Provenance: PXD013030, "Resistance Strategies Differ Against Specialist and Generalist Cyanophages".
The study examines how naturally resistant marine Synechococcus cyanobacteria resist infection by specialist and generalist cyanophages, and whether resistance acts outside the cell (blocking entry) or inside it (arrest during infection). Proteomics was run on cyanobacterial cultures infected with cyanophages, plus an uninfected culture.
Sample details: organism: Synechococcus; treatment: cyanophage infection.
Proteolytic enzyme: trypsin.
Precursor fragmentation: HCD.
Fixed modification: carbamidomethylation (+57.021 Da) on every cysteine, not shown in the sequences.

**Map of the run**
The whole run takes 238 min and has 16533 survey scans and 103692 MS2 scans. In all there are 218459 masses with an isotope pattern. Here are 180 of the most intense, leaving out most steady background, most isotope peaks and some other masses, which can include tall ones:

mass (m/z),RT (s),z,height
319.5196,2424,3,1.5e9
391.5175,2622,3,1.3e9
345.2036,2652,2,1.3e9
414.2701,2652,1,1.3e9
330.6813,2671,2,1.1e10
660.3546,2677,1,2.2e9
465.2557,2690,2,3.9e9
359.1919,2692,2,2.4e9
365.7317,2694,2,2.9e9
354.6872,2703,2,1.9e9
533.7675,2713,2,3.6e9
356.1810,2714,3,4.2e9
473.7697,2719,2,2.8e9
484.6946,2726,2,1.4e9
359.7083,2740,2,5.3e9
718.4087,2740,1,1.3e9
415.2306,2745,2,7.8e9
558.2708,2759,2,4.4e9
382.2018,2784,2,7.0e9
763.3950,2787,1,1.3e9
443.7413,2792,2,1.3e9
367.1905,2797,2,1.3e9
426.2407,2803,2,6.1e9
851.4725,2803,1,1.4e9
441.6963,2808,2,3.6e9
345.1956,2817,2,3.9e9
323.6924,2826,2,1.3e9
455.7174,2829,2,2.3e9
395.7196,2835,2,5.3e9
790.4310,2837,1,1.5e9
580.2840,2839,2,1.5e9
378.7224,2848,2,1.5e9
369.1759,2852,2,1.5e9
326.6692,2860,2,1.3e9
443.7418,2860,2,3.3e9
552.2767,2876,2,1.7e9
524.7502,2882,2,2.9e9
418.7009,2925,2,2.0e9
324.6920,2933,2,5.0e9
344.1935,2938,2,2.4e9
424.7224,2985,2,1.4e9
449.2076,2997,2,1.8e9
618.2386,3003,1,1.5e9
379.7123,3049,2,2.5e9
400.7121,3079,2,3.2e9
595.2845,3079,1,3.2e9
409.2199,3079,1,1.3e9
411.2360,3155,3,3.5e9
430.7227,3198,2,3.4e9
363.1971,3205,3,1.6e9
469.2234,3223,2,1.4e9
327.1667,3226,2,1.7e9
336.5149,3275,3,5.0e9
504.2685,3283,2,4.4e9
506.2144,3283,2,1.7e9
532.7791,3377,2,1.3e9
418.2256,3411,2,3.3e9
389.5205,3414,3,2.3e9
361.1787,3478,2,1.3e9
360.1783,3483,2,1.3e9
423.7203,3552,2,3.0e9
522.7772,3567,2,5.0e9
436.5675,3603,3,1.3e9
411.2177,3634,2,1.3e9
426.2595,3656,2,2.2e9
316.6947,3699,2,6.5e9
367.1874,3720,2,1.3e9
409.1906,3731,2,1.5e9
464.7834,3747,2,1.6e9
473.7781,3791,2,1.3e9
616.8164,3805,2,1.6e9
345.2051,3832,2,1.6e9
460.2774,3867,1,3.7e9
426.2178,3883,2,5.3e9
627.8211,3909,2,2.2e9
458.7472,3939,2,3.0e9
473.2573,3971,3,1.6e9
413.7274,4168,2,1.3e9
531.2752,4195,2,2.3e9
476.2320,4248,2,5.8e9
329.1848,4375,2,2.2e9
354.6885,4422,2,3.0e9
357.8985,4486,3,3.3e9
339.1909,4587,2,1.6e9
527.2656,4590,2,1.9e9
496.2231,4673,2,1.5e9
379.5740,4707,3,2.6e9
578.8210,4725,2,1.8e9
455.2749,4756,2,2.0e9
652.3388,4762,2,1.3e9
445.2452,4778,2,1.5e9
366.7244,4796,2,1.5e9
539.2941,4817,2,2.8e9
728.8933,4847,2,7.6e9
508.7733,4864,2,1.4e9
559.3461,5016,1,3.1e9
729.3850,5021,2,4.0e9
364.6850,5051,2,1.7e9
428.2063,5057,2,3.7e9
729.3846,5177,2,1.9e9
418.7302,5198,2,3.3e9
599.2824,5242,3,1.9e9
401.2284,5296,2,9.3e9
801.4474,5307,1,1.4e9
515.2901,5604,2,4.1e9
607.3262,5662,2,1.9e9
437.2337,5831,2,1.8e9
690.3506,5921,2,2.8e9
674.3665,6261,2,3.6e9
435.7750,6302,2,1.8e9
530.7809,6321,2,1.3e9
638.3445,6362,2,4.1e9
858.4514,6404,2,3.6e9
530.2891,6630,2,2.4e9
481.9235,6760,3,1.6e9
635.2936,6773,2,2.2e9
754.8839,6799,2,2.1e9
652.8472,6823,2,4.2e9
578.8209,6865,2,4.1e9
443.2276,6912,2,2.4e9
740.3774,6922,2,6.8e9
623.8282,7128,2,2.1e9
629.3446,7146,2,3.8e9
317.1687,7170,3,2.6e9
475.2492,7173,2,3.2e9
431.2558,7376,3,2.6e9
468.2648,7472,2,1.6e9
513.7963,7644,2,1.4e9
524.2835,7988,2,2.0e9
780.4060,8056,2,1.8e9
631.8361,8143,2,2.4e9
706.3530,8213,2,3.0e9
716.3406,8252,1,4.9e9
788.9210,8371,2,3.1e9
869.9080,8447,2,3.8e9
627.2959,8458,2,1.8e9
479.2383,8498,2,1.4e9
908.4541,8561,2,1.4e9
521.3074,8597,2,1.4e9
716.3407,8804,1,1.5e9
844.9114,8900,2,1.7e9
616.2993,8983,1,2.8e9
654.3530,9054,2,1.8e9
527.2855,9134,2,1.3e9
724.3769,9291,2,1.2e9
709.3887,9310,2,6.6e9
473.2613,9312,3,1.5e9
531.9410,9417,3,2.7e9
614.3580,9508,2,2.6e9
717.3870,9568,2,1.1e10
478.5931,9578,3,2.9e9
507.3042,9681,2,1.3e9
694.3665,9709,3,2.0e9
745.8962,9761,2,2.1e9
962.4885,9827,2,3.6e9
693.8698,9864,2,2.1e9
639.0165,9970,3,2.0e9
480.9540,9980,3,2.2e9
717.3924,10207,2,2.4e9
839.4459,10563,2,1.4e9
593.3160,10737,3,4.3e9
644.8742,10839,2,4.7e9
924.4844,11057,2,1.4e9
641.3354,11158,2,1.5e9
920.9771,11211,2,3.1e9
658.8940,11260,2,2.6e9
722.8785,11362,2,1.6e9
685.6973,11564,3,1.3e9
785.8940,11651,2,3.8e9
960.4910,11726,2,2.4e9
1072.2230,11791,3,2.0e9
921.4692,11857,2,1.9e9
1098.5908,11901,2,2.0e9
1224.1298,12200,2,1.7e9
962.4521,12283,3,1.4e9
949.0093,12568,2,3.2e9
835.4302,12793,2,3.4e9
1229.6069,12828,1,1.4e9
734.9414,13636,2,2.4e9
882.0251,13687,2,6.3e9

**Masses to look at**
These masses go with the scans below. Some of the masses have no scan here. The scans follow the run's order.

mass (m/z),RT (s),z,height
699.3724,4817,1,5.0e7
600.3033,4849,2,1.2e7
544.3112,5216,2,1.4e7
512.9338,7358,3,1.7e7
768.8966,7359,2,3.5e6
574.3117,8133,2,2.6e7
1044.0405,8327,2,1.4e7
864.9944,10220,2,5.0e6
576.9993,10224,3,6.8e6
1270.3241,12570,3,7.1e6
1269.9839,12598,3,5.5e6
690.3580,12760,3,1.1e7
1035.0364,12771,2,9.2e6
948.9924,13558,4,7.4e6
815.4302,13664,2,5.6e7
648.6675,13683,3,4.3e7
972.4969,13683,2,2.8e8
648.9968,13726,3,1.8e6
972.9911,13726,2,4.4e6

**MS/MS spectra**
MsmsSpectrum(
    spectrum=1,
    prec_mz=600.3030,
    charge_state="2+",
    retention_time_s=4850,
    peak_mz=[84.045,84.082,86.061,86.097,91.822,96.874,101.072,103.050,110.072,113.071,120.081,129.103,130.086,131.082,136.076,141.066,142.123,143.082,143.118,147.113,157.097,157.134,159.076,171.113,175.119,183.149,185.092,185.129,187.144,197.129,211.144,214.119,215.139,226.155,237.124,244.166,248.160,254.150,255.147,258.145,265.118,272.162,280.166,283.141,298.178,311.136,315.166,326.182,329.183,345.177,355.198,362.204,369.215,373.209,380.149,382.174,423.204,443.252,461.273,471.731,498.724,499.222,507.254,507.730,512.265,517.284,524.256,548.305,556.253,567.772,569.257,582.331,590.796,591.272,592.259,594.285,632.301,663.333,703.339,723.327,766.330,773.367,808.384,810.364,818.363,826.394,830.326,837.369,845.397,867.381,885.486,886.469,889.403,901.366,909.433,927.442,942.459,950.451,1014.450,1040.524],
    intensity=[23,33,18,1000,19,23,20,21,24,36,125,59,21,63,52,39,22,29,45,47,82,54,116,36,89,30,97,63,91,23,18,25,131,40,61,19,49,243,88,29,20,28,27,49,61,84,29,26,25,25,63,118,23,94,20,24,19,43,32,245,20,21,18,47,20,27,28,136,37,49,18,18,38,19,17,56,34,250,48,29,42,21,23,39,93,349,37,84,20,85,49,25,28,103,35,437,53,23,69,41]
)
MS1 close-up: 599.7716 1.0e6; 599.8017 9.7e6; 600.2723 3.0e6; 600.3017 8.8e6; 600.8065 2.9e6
Annotated peaks: y1 +K 147.113; y2 +T 248.160; y3 +N 362.204; y4 +V 461.273; y5 +S 548.305; y6 +D 663.333; y7 +Y 826.394; y8 +T 927.442; y9 +I 1040.524; b2 +GT 159.076; b3 +I 272.162; b4 +T 373.209; y1-H2O 129.103; y1-NH3 130.086; y3-NH3 345.177; y7-H2O 808.384; y8-H2O 909.433; b2-H2O 141.066; b3-H2O 254.150; b4-H2O 355.198; a2 131.082; a3 244.166; p-H2O++ 590.796; int TI-CO 187.144; int TI-H2O 197.129; int VN 214.119; int TI 215.139; int TY-CO 237.124; int TY 265.118; int VNT 315.166; int TYD 380.149; immonium K-NH3 84.082; immonium L/I 86.097; immonium Y 136.076
Assignment: GTITYDSVNTK picked at isotope +1
Conf.: 0.90

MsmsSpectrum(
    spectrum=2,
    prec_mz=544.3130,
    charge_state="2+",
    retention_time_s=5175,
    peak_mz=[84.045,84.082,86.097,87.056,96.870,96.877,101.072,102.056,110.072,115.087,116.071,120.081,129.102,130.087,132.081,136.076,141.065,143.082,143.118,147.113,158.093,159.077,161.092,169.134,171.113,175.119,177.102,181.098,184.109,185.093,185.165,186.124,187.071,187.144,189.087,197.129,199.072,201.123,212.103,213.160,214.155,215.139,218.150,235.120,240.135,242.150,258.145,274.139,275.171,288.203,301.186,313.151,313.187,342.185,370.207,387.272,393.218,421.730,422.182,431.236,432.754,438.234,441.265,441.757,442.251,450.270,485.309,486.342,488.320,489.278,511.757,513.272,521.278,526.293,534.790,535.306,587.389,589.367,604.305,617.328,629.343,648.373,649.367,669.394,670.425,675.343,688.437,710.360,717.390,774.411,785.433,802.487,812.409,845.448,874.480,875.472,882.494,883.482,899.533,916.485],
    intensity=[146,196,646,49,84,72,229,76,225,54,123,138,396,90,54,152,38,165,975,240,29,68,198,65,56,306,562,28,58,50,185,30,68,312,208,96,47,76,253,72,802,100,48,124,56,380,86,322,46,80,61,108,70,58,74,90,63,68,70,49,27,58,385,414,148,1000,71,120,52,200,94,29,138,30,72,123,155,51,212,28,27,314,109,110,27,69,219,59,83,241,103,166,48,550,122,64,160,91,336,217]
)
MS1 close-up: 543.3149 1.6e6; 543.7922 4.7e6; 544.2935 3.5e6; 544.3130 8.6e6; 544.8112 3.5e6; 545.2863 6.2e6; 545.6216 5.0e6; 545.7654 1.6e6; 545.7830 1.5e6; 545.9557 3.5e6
Annotated peaks: y1 +R 175.119; y2 +L 288.203; y3 +V 387.272; y4 +V 486.342; y5 +T 587.389; y6 +T 688.437; y7 +N 802.487; y8 +P 899.533; y8++ 450.270; b2 +ST 189.087; y1-NH3 158.093; y6-H2O 670.425; y8-H2O++ 441.265; y8-NH3++ 441.757; a2 161.092; a3 258.145; p-H2O++ 535.306; int TPN 313.151; immonium L/I 86.097; immonium N 87.056
Assignment: STPNTTVVLR
Conf.: 0.99

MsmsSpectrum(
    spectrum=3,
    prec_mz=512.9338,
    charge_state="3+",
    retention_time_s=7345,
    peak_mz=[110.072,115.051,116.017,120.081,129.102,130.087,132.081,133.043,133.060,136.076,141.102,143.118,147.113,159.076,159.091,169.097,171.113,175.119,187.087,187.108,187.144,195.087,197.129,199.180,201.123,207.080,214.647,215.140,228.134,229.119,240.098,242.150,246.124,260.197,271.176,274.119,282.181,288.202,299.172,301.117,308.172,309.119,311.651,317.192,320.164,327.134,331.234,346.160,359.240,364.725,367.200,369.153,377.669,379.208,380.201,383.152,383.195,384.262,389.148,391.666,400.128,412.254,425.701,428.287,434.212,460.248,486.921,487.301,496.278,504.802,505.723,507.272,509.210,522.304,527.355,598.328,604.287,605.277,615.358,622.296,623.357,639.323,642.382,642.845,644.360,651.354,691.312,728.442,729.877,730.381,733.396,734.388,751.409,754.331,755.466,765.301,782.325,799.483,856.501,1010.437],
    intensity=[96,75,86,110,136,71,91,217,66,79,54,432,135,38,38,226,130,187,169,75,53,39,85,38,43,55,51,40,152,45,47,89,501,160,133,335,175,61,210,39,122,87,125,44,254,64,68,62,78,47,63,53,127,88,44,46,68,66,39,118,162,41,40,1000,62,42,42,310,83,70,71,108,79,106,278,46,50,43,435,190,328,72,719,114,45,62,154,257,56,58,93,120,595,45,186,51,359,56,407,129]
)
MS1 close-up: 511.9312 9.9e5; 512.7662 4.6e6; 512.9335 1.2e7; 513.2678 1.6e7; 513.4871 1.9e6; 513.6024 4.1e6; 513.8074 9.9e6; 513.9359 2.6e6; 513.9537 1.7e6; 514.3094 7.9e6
Annotated peaks: y1 +K 147.113; y2 +L 260.197; y3 +A 331.234; y4 +P 428.287; y4++ 214.647; y5 +V 527.355; y6 +D 642.382; y7 +L 755.466; b2 +LG 171.113; b3 +H 308.172; b4 +A 379.208; b5 +Q 507.272; b6 +D 622.296; b6++ 311.651; b7 +C 782.325; b7++ 391.666; b9 +LD 1010.437; b9++ 505.723; y1-H2O 129.102; y1-NH3 130.087; b6-H2O 604.287; b7-NH3 765.301; b7-NH3++ 383.152; a2 143.118; a7 754.331; int PAL 282.181; int DVPA 383.195; int DCL 389.148; immonium H 110.072; immonium C(cam) 133.043
Assignment: LGHAQDCLDVPALK
Conf.: 0.99

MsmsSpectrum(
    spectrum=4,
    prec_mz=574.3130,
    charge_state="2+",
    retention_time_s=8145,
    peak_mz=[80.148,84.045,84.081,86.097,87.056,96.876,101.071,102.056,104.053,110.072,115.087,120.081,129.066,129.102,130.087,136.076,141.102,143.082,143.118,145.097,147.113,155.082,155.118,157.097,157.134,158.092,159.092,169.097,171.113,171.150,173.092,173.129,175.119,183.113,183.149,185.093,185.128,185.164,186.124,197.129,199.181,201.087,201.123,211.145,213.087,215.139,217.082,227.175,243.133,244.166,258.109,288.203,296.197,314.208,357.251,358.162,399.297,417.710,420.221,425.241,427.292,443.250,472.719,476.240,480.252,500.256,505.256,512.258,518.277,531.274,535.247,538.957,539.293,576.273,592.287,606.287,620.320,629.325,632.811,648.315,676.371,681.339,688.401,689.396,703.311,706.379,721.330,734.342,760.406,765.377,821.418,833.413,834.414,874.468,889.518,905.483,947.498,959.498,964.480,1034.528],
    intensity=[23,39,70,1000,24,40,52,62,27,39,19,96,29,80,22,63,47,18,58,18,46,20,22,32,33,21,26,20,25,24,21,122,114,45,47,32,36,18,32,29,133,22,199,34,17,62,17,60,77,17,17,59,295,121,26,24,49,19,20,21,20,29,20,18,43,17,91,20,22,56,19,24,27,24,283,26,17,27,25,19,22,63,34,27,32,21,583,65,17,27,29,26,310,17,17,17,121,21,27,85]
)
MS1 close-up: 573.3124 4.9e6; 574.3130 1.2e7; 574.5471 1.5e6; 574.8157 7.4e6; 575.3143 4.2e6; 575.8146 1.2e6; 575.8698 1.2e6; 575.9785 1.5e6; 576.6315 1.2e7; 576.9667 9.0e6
Annotated peaks: y1 +R 175.119; y2 +L 288.203; y4 +GC 505.256; y5 +S 592.287; y6 +E 721.330; y7 +I 834.414; y7++ 417.710; y8 +L 947.498; y9 +S 1034.528; b2 +LS 201.123; b3 +L 314.208; b4 +I 427.292; y1-NH3 158.092; b2-H2O 183.113; b3-H2O 296.197; a2 173.129; a4 399.297; int LI-CO 199.181; int IE-CO 215.139; int ES 217.082; int LI 227.175; int IE 243.133; int SLIE 443.250; immonium E-H2O 84.045; immonium L/I 86.097; immonium E 102.056
Assignment: LSLIESGCLR
Conf.: 0.99

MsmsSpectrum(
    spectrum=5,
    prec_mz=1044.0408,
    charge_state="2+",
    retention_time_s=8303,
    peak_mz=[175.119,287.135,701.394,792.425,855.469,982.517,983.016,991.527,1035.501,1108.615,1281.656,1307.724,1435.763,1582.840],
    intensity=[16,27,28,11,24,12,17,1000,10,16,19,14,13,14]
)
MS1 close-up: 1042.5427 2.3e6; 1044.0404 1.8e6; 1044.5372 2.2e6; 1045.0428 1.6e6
Annotated peaks: none
Assignment: no peptide assigned

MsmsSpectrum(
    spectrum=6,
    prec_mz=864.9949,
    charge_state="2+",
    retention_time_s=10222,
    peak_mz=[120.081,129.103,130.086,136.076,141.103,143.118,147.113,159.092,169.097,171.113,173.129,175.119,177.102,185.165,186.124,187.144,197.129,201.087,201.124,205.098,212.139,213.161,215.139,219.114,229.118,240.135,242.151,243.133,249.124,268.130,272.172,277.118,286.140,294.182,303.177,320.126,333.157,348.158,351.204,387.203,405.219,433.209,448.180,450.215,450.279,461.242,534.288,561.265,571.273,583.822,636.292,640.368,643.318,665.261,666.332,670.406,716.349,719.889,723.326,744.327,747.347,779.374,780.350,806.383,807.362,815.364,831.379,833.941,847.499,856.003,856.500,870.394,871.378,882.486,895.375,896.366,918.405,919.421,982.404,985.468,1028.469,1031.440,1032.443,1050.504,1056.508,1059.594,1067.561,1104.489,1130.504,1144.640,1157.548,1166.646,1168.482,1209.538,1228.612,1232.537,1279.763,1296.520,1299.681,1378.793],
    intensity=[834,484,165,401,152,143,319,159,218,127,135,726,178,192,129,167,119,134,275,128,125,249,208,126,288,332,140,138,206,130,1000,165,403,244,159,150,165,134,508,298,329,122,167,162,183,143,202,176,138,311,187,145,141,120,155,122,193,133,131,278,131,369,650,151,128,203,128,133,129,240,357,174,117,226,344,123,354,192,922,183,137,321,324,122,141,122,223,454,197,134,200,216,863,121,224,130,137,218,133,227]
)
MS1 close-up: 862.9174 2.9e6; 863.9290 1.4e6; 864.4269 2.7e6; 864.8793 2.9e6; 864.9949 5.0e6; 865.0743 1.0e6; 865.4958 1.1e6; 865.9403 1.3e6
Annotated peaks: y1 +K 147.113; y2 +F 294.182; y3 +G 351.204; y4 +V 450.279; y8 847.499; y10 +PD 1059.594; b6 670.406; b8 +PD 882.486; b10 +GQ 1067.561; b10++ 534.288; b11 +V 1166.646; b11++ 583.822; b12++ +L 640.368; b13 +V 1378.793; y1-H2O 129.103; y1-NH3 130.086; p-H2O++ 856.003; immonium F 120.081; p-H2O++ M+1 856.500
Assignment: RPFVVAPDGQVLVGFK
Conf.: 0.99

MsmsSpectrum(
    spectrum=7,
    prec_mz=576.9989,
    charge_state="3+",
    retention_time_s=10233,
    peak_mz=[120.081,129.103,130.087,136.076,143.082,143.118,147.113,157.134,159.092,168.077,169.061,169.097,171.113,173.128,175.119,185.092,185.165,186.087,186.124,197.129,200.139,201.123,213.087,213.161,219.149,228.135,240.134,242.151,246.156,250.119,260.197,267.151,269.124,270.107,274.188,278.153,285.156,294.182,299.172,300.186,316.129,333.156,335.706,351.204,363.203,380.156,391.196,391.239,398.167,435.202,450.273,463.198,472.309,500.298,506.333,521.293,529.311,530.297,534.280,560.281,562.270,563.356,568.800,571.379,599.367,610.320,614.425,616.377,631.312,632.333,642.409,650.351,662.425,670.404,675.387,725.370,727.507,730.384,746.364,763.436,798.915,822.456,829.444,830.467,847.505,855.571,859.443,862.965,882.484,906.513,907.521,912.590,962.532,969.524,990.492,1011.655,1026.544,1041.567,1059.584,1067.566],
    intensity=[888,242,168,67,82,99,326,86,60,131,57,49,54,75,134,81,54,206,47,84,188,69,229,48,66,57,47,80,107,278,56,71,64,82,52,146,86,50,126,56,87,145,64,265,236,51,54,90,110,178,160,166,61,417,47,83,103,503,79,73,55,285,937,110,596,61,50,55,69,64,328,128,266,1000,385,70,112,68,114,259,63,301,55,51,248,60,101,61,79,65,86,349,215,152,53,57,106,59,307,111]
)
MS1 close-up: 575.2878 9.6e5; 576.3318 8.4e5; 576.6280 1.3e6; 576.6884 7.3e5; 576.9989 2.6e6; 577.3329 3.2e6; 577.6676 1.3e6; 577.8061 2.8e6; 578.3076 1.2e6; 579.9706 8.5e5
The same neutral mass as scan 6, in a different charge state and at about the same time. Shared peaks include that scan's b8, b10, y1, y2, y3, y4, y8 and y10.
Annotated peaks: y1 +K 147.113; y2 +F 294.182; y3 +G 351.204; y4 +V 450.273; y5 +L 563.356; y6 +V 662.425; y8 +GQ 847.505; y9 +D 962.532; y10 +P 1059.584; y10++ 530.297; b4 500.298; b5 +V 599.367; b5++ 300.186; b6 +A 670.404; b6++ 335.706; b8 +PD 882.484; b10 +GQ 1067.566; y1-H2O 129.103; y1-NH3 130.087; y10-H2O 1041.567; y10-H2O++ 521.293; a6 642.409; int VA-CO 143.118; int AP 169.097; int VA 171.113; int PD-CO 185.092; int VL-CO 185.165; int GQ 186.087; int QV-CO 200.139; int PD 213.087; int VL 213.161; int QV 228.135; int PDG 270.107; int GQV 285.156; int PDGQ 398.167; int PDGQVL 610.320; immonium F 120.081
Assignment: RPFVVAPDGQVLVGFK
Conf.: 0.99

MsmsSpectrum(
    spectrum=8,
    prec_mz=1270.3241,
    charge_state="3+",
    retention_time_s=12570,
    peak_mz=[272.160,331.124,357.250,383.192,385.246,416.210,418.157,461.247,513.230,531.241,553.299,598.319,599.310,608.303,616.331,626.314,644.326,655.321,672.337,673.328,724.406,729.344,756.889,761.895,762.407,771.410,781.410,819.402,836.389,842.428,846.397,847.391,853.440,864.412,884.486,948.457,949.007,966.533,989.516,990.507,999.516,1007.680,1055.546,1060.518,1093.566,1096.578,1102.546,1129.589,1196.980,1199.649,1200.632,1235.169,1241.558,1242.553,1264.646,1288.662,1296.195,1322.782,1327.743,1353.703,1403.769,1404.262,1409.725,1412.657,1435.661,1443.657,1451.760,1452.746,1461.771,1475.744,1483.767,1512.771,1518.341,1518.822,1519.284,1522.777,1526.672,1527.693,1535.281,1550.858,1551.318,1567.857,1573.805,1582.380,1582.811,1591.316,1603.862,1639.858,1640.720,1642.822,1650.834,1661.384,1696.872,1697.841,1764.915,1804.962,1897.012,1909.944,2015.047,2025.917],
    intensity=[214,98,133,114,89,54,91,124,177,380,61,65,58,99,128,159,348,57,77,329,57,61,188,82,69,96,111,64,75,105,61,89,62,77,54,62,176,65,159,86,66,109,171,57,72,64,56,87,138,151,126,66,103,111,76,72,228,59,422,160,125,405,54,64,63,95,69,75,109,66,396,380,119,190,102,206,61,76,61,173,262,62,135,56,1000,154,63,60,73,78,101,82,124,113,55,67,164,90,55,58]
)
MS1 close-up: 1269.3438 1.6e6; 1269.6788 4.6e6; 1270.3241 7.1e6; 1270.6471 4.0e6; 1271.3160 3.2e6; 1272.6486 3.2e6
Annotated peaks: y7 819.402; y8 +E 948.457; y11 +QIV 1288.662; y13 +PH 1522.777; y13++ 761.895; y14 +Q 1650.834; y17++ +TII 989.516; y23++ 1296.195; y24++ +N[+0.9840] 1353.703; y26++ +PY 1483.767; y28++ +PT 1582.811; y30++ +DI 1696.872; b4 416.210; b5 +D 531.241; b6 +I 644.326; b8 +PT 842.428; b10 +PY 1102.546; y26-CH4SO++ 1451.760; y28-H2O++ 1573.805; b5-H2O 513.230; b6-H2O 626.314; a6 616.331; int SQD 331.124; int SSQD 418.157
Assignment: LSSQDIPTPYN[+0.9840]GSLENLTIIQPHQIVEAAQQM[+15.9949]VR picked at isotope +1
Conf.: 0.85
Runners-up: other (prob. 0.15)

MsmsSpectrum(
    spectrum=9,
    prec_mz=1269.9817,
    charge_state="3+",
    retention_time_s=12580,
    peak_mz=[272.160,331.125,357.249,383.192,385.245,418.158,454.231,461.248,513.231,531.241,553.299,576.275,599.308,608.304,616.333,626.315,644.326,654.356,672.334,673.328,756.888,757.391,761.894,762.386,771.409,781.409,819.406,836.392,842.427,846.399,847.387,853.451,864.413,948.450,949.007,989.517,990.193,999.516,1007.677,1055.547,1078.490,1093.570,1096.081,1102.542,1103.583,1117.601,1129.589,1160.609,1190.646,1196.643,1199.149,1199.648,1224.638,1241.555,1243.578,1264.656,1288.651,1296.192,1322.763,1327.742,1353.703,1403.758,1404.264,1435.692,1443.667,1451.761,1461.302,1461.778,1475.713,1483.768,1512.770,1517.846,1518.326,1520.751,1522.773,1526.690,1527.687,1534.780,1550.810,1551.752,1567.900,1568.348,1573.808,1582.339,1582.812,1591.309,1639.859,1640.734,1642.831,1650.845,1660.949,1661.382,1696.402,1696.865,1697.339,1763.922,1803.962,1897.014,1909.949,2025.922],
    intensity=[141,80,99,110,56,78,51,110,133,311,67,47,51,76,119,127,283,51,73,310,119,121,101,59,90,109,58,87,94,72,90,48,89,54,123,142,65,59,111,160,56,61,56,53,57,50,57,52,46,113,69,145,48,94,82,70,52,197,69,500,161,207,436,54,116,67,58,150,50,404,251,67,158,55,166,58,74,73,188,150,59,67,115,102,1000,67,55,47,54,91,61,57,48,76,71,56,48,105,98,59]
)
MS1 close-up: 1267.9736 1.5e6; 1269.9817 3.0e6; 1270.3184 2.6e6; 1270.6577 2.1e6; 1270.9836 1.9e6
Annotated peaks: y7 819.406; y8 +E 948.450; y10 +IV 1160.609; y11 +Q 1288.651; y13 +PH 1522.773; y13++ 761.894; y14 +Q 1650.845; y15 +I 1763.922; y17++ +TI 989.517; y23++ 1296.192; y24++ +N[+0.9840] 1353.703; y26++ +PY 1483.768; y28++ +PT 1582.812; y30++ +DI 1696.865; b5 531.241; b6 +I 644.326; b8 +PT 842.427; b10 +PY 1102.542; y26-CH4SO++ 1451.761; y28-CH4SO++ 1550.810; y28-H2O++ 1573.808; b5-H2O 513.231; b6-H2O 626.315; a6 616.333; int SQD 331.125; int SSQD 418.158; int QDIP 454.231
Assignment: LSSQDIPTPYN[+0.9840]GSLENLTIIQPHQIVEAAQQM[+15.9949]VR
Conf.: 0.70
Runners-up: LSSQDIPTPYNGSLEN[+0.9840]LTIIQPHQIVEAAQQM[+15.9949]VR (prob. 0.15); other (prob. 0.15)

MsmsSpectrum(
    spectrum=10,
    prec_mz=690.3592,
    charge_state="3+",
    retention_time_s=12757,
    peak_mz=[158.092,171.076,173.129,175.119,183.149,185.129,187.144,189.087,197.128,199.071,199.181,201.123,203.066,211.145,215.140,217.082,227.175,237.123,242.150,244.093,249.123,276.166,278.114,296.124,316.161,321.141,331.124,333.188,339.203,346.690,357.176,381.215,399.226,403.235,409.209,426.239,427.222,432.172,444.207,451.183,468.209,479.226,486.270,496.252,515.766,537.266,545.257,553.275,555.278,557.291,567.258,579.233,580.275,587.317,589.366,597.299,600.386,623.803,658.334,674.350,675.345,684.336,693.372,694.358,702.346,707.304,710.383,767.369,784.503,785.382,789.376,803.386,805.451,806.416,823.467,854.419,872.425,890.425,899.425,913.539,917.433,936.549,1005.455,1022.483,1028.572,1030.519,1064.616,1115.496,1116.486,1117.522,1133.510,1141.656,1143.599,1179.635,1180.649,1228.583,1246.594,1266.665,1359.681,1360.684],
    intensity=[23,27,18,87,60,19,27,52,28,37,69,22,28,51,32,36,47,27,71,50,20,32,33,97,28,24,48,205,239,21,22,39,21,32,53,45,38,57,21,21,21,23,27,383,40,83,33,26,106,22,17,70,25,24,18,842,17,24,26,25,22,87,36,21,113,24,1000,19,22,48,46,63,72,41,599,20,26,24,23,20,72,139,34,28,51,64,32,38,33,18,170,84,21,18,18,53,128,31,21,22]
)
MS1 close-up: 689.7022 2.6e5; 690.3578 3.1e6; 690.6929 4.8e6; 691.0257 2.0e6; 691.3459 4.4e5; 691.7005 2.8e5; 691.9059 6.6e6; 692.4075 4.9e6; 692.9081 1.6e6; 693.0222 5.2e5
Annotated peaks: y1 +R 175.119; y2 +T 276.166; y3 +G 333.188; y4 +Y 496.252; y5 +T 597.299; y6 +L 710.383; y7 +L 823.467; y8 +L 936.549; y9 +Q 1064.616; y10 +D 1179.635; y11 +S 1266.665; b2 +ES 217.082; b4 +PL 427.222; b5 +Q 555.278; b6 +F 702.346; b7 +T 803.386; b8 +S 890.425; b9 +D 1005.455; b10 +Q 1133.510; b11 +L 1246.594; b12 +L 1359.681; y1-NH3 158.092; y3-NH3 316.161; y4-NH3 479.226; y5-NH3 580.275; y6-H2O++ 346.690; y7-H2O 805.451; y7-H2O++ 403.235; b2-H2O 199.071; b3-H2O 296.124; b4-H2O 409.209; b5-H2O 537.266; b6-H2O 684.336; b7-H2O 785.382; b10-H2O 1115.496; b10-NH3 1116.486; b11-H2O 1228.583; a2 189.087; a4 399.226; a6 674.350; int PL-CO 183.149; int LT-CO 187.144; int LT-H2O 197.128; int LL-CO 199.181; int SD 203.066; int PL 211.145; int LT 215.140; int LL 227.175; int LQ 242.150; int DQ 244.093; int FT 249.123; int SDQ 331.124; int PLQ 339.203; int DQL 357.176; int TSDQ 432.172; int SDQL 444.207; int FTSD 451.183; int PLQF 486.270; int PLQFT 587.317; b12 M+1 1360.684
Assignment: ESPLQFTSDQLLLTYGTR
Conf.: 0.99

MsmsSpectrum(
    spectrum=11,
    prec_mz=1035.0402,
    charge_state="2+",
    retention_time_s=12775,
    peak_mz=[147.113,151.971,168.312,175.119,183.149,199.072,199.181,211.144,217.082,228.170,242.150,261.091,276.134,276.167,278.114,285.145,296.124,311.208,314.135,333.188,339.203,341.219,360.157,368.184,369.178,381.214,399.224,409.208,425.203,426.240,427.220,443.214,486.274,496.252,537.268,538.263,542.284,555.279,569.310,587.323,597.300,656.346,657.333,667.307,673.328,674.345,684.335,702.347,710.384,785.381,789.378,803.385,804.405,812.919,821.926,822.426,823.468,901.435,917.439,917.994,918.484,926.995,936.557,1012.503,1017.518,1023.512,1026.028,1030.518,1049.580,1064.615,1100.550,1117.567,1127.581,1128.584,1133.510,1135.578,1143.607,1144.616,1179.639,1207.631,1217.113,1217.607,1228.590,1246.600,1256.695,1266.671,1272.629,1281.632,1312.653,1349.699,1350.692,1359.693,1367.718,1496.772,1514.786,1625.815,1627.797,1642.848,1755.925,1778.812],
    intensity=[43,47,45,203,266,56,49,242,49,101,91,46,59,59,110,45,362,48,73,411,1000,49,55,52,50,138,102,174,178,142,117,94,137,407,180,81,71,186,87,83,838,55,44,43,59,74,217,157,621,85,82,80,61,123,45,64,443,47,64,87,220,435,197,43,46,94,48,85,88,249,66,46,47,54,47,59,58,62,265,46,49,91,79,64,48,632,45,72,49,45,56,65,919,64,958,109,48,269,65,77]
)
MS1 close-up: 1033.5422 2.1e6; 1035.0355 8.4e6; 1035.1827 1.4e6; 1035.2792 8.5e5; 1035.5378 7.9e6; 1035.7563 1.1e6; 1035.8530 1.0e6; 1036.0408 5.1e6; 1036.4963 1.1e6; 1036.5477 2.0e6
Same neutral mass as scan 10, at another charge and at about the same time. The peaks in common include that scan's y4, y5, y6, y7, y8, y9, y10 and y11.
Annotated peaks: y1 +R 175.119; y2 +T 276.167; y3 +G 333.188; y4 +Y 496.252; y5 +T 597.300; y6 +L 710.384; y7 +L 823.468; y8 +L 936.557; y9 +Q 1064.615; y10 +D 1179.639; y11 +S 1266.671; y12 +T 1367.718; y13 +F 1514.786; y14 +Q 1642.848; y14++ 821.926; y15 +L 1755.925; y16++ +P 926.995; b2 +ES 217.082; b3 +P 314.135; b4 +L 427.220; b5 +Q 555.279; b6 +F 702.347; b10 1133.510; b11 +L 1246.600; b12 +L 1359.693; y12-H2O 1349.699; y12-NH3 1350.692; y13-H2O 1496.772; y14-NH3 1625.815; y14-H2O++ 812.919; y16-H2O++ 917.994; y16-NH3++ 918.484; b2-H2O 199.072; b3-H2O 296.124; b4-H2O 409.208; b5-H2O 537.268; b6-H2O 684.335; b7-H2O 785.381; b11-H2O 1228.590; a4 399.224; p-H2O++ 1026.028; int PL-CO 183.149; int PL 211.144; int LQ 242.150; int QF 276.134; int PLQ 339.203; int PLQF 486.274; int PLQFT 587.323; y14++ M+1 822.426
Assignment: ESPLQFTSDQLLLTYGTR
Conf.: 0.90

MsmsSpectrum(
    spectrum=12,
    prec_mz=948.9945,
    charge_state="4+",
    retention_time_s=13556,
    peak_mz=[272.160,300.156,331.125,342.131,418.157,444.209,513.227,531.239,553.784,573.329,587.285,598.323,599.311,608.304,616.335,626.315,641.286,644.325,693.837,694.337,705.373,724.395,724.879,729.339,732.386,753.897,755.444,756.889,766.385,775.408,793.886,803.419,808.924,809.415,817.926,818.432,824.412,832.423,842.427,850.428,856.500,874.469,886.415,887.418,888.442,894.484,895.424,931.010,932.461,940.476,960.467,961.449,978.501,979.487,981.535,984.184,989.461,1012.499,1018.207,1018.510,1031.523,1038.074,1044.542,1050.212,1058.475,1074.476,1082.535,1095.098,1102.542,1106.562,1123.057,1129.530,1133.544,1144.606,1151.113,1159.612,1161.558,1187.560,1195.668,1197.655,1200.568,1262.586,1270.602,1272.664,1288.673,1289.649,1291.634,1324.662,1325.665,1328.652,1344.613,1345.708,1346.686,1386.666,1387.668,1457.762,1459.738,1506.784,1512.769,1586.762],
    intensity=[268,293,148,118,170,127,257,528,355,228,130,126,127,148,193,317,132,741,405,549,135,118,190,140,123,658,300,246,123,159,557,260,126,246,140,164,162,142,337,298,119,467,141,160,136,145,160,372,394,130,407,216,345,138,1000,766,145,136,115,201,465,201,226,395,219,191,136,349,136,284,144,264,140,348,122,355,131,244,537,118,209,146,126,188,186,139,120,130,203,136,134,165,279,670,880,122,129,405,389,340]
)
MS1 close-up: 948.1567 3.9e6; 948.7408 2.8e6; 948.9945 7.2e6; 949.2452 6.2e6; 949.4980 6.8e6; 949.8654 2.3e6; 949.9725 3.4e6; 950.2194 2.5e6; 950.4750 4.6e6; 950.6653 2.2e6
Annotated peaks: y6 732.386; y7 +A 803.419; y8 +E 932.461; y9 +V 1031.523; y10 +I 1144.606; y11 +Q 1272.664; y12++ +H 705.373; y13 +P 1506.784; y13++ 753.897; y14++ +Q 817.926; y15++ +I 874.469; y16++ +I 931.010; y17++ +T 981.535; y18++ +L 1038.074; y19++ +N 1095.098; y20++ +E 1159.612; b5 531.239; b6 +I 644.325; b8 +PT 842.427; b10 +PY 1102.542; y14-H2O++ 808.924; y14-NH3++ 809.415; y20-NH3++ 1151.113; b5-H2O 513.227; b6-H2O 626.315; b8-H2O 824.412; a6 616.335; int VEA 300.156; int SQD 331.125; int SSQD 418.157; int SQDI 444.209; y14++ M+1 818.432
Assignment: LSSQDIPTPYNGSLENLTIIQPHQIVEAAQQMVR picked at isotope +2
Conf.: 0.55
Runners-up: LSSQDIPTPYN[+0.9840]GSLENLTIIQPHQIVEAAQQMVR picked at isotope +1 (prob. 0.40)

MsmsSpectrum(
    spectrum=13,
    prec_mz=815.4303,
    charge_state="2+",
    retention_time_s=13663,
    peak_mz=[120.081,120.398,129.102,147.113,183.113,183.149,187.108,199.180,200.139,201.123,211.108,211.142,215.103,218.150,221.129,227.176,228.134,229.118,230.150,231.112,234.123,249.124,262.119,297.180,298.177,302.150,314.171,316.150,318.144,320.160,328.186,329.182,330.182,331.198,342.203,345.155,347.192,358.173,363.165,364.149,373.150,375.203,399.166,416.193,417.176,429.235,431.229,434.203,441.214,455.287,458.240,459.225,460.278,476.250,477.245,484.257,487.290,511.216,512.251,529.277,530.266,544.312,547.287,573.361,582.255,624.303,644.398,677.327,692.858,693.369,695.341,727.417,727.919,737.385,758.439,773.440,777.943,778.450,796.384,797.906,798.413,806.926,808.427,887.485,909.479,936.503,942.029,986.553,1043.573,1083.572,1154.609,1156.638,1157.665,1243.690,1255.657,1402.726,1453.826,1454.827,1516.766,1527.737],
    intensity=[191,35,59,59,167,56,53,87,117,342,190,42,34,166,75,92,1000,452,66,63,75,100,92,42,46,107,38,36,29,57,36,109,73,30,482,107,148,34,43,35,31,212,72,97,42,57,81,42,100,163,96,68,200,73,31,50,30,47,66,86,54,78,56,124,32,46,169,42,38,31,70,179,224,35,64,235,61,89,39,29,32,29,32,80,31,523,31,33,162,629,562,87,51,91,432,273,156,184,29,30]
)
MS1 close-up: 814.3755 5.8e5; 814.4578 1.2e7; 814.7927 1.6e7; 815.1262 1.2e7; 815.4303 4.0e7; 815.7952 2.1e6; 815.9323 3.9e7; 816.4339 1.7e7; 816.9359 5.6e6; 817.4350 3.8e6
Annotated peaks: y1 +K 147.113; y2 +A 218.150; y3 +E 347.192; y4 +L 460.278; y5 +L 573.361; y6 +A 644.398; y7 +E 773.440; y8 +Y 936.503; y9 +F 1083.572; y10 +A 1154.609; y11 +T 1255.657; y12 +F 1402.726; y13 +N 1516.766; b2 +LN 228.134; b3 +F 375.203; b4 +T 476.250; b5 +A 547.287; y1-H2O 129.102; y2-NH3 201.123; y3-H2O 329.182; y12-H2O++ 692.858; b2-NH3 211.108; b3-NH3 358.173; b4-H2O 458.240; b4-NH3 459.225; b5-H2O 529.277; b5-NH3 530.266; b6-NH3 677.327; a2 200.139; int LL-CO 199.180; int FT-CO 221.129; int LL 227.176; int FT-H2O 231.112; int NF-CO 234.123; int FT 249.124; int NF 262.119; int FTA-H2O 302.150; int EAL 314.171; int FTA 320.160; int NFT-H2O 345.155; int NFT 363.165; int YEA 364.149; int NFTA 434.203; int AFYE 511.216; immonium F 120.081
Assignment: LNFTAFYEALLEAK
Conf.: 0.99

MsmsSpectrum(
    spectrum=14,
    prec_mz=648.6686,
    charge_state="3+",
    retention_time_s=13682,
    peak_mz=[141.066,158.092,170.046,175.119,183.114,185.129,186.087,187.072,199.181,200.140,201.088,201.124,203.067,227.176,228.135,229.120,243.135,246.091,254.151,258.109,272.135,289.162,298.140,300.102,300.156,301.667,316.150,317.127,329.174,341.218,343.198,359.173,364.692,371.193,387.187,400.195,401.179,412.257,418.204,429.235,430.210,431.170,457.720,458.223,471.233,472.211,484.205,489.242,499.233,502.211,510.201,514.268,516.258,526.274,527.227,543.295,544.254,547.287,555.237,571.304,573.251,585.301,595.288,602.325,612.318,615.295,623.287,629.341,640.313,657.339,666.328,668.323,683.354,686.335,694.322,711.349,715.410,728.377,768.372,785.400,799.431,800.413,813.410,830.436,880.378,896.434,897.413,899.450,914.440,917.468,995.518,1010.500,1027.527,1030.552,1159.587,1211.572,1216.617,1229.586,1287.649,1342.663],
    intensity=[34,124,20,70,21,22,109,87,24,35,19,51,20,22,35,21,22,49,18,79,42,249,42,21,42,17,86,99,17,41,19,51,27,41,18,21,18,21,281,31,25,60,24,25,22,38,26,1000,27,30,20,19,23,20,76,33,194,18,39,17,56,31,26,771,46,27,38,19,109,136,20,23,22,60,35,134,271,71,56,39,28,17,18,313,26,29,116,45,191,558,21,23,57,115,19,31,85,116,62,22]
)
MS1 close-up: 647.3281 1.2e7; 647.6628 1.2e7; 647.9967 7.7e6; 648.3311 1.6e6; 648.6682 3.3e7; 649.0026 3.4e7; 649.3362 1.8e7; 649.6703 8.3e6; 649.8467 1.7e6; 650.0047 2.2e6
Annotated peaks: y1 +R 175.119; y2 +N 289.162; y3 +E 418.204; y4 +A 489.242; y5 +L 602.325; y5++ 301.667; y6 +L 715.410; y7 +D 830.436; y8 +S 917.468; y9 +L 1030.552; y10 +E 1159.587; y11 +G 1216.617; y12 +A 1287.649; y15+++ +NLL 543.295; b2 +NA 186.087; b3 +M 317.127; b4 +N 431.170; b5 +L 544.254; b6 +L 657.339; b7 +A 728.377; b8 +G 785.400; b9 +E 914.440; b10 +L 1027.527; b12 +SD 1229.586; b13 +L 1342.663; y2-NH3 272.135; y3-H2O 400.195; y3-NH3 401.179; y4-H2O 471.233; y4-NH3 472.211; y5-NH3 585.301; y7-NH3 813.410; y8-H2O 899.450; b3-NH3 300.102; b5-NH3 527.227; b6-NH3 640.313; b7-NH3 711.349; b8-NH3 768.372; b9-H2O 896.434; b9-NH3 897.413; b10-NH3 1010.500; b12-H2O 1211.572; a2 158.092; a5 516.258; a6 629.341; int LS-H2O 183.114; int LA 185.129; int GE 187.072; int LL-CO 199.181; int NL-CO 200.140; int AE 201.088; int LS 201.124; int SD 203.067; int LL 227.176; int NL 228.135; int DL 229.120; int EL 243.135; int MN 246.091; int AGE 258.109; int LSD-H2O 298.140; int GEL 300.156; int LSD 316.150; int NLL 341.218; int MNL 359.173; int LAGE 371.193; int GELS 387.187; int NLLA 412.257; int LSDL 429.235; int AMNL 430.210
Assignment: NAMNLLAGELSDLLAENR
Conf.: 0.99

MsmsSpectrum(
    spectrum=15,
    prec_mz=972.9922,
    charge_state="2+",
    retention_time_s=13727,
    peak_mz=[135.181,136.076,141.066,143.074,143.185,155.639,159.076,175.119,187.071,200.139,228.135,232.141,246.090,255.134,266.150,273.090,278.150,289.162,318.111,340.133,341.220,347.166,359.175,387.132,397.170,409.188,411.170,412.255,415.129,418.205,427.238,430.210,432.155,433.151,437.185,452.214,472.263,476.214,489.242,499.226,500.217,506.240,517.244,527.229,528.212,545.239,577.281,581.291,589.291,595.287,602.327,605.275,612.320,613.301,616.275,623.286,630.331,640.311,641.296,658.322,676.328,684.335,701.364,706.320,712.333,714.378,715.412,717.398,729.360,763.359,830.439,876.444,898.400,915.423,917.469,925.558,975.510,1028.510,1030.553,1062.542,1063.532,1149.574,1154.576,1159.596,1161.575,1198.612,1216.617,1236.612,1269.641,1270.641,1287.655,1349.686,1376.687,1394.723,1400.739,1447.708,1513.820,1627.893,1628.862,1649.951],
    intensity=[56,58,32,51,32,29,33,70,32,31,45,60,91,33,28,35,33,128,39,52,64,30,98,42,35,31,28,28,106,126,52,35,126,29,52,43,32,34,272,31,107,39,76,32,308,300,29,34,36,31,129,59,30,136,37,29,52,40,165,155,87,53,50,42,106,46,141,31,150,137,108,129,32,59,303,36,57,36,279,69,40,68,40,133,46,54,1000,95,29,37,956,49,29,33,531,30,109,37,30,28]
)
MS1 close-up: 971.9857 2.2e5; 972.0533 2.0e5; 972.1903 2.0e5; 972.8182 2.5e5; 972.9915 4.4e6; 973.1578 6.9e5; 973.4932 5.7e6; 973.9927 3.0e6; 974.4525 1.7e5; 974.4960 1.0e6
Compared with scan 14, this peptide measures about 0.99 Da heavier. The peaks in common include scan 14's y5, y6, y7, y8, y9, y10, y11 and y12. Shifted by that mass: that scan's b2 to 187.071, b3 to 318.111, b4 to 432.155, b5 to 545.239, b6 to 658.322.
Annotated peaks: y1 +R 175.119; y2 +N 289.162; y3 +E 418.205; y4 +A 489.242; y5 +L 602.327; y6 +L 715.412; y7 +D 830.439; y8 +S 917.469; y9 +L 1030.553; y10 +E 1159.596; y11 +G 1216.617; y12 +A 1287.655; y13 +L 1400.739; y14 +L 1513.820; b2 +N[+0.9840]A 187.071; b3 +M 318.111; b4 +N 432.155; b5 +L 545.239; b6 +L 658.322; b7 +A 729.360; b9 +GE 915.423; b10 +L 1028.510; y11-H2O 1198.612; y12-H2O 1269.641; b4-NH3 415.129; b5-H2O 527.229; b5-NH3 528.212; b6-H2O 640.311; b6-NH3 641.296; b7-NH3 712.333; b9-NH3 898.400; a2 159.076; a5 517.244; a6 630.331; a7 701.364; int NL-CO 200.139; int NL 228.135; int MN 246.090; int NLL 341.220; int MNL 359.175; int NLLA 412.255; int AMNL 430.210; y12-H2O M+1 1270.641
Assignment: N[+0.9840]AMNLLAGELSDLLAENR
Conf.: 0.85
Runners-up: other (prob. 0.15)

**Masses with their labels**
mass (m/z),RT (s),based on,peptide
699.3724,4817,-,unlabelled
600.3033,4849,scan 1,GTITYDSVNTK picked at isotope +1
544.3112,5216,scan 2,STPNTTVVLR
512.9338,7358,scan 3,LGHAQDCLDVPALK
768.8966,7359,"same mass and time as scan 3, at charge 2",LGHAQDCLDVPALK
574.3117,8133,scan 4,LSLIESGCLR
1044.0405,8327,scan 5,unlabelled
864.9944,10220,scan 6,RPFVVAPDGQVLVGFK
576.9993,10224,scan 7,RPFVVAPDGQVLVGFK
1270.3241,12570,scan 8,LSSQDIPTPYN[+0.9840]GSLENLTIIQPHQIVEAAQQM[+15.9949]VR picked at isotope +1
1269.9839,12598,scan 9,LSSQDIPTPYN[+0.9840]GSLENLTIIQPHQIVEAAQQM[+15.9949]VR (site uncertain)
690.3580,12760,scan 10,ESPLQFTSDQLLLTYGTR
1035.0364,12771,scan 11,ESPLQFTSDQLLLTYGTR
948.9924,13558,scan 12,LSSQDIPTPYNGSLENLTIIQPHQIVEAAQQMVR picked at isotope +2 (uncertain)
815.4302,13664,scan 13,LNFTAFYEALLEAK
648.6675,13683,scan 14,NAMNLLAGELSDLLAENR
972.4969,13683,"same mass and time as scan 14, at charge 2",NAMNLLAGELSDLLAENR
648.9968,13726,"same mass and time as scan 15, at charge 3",N[+0.9840]AMNLLAGELSDLLAENR
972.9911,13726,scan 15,N[+0.9840]AMNLLAGELSDLLAENR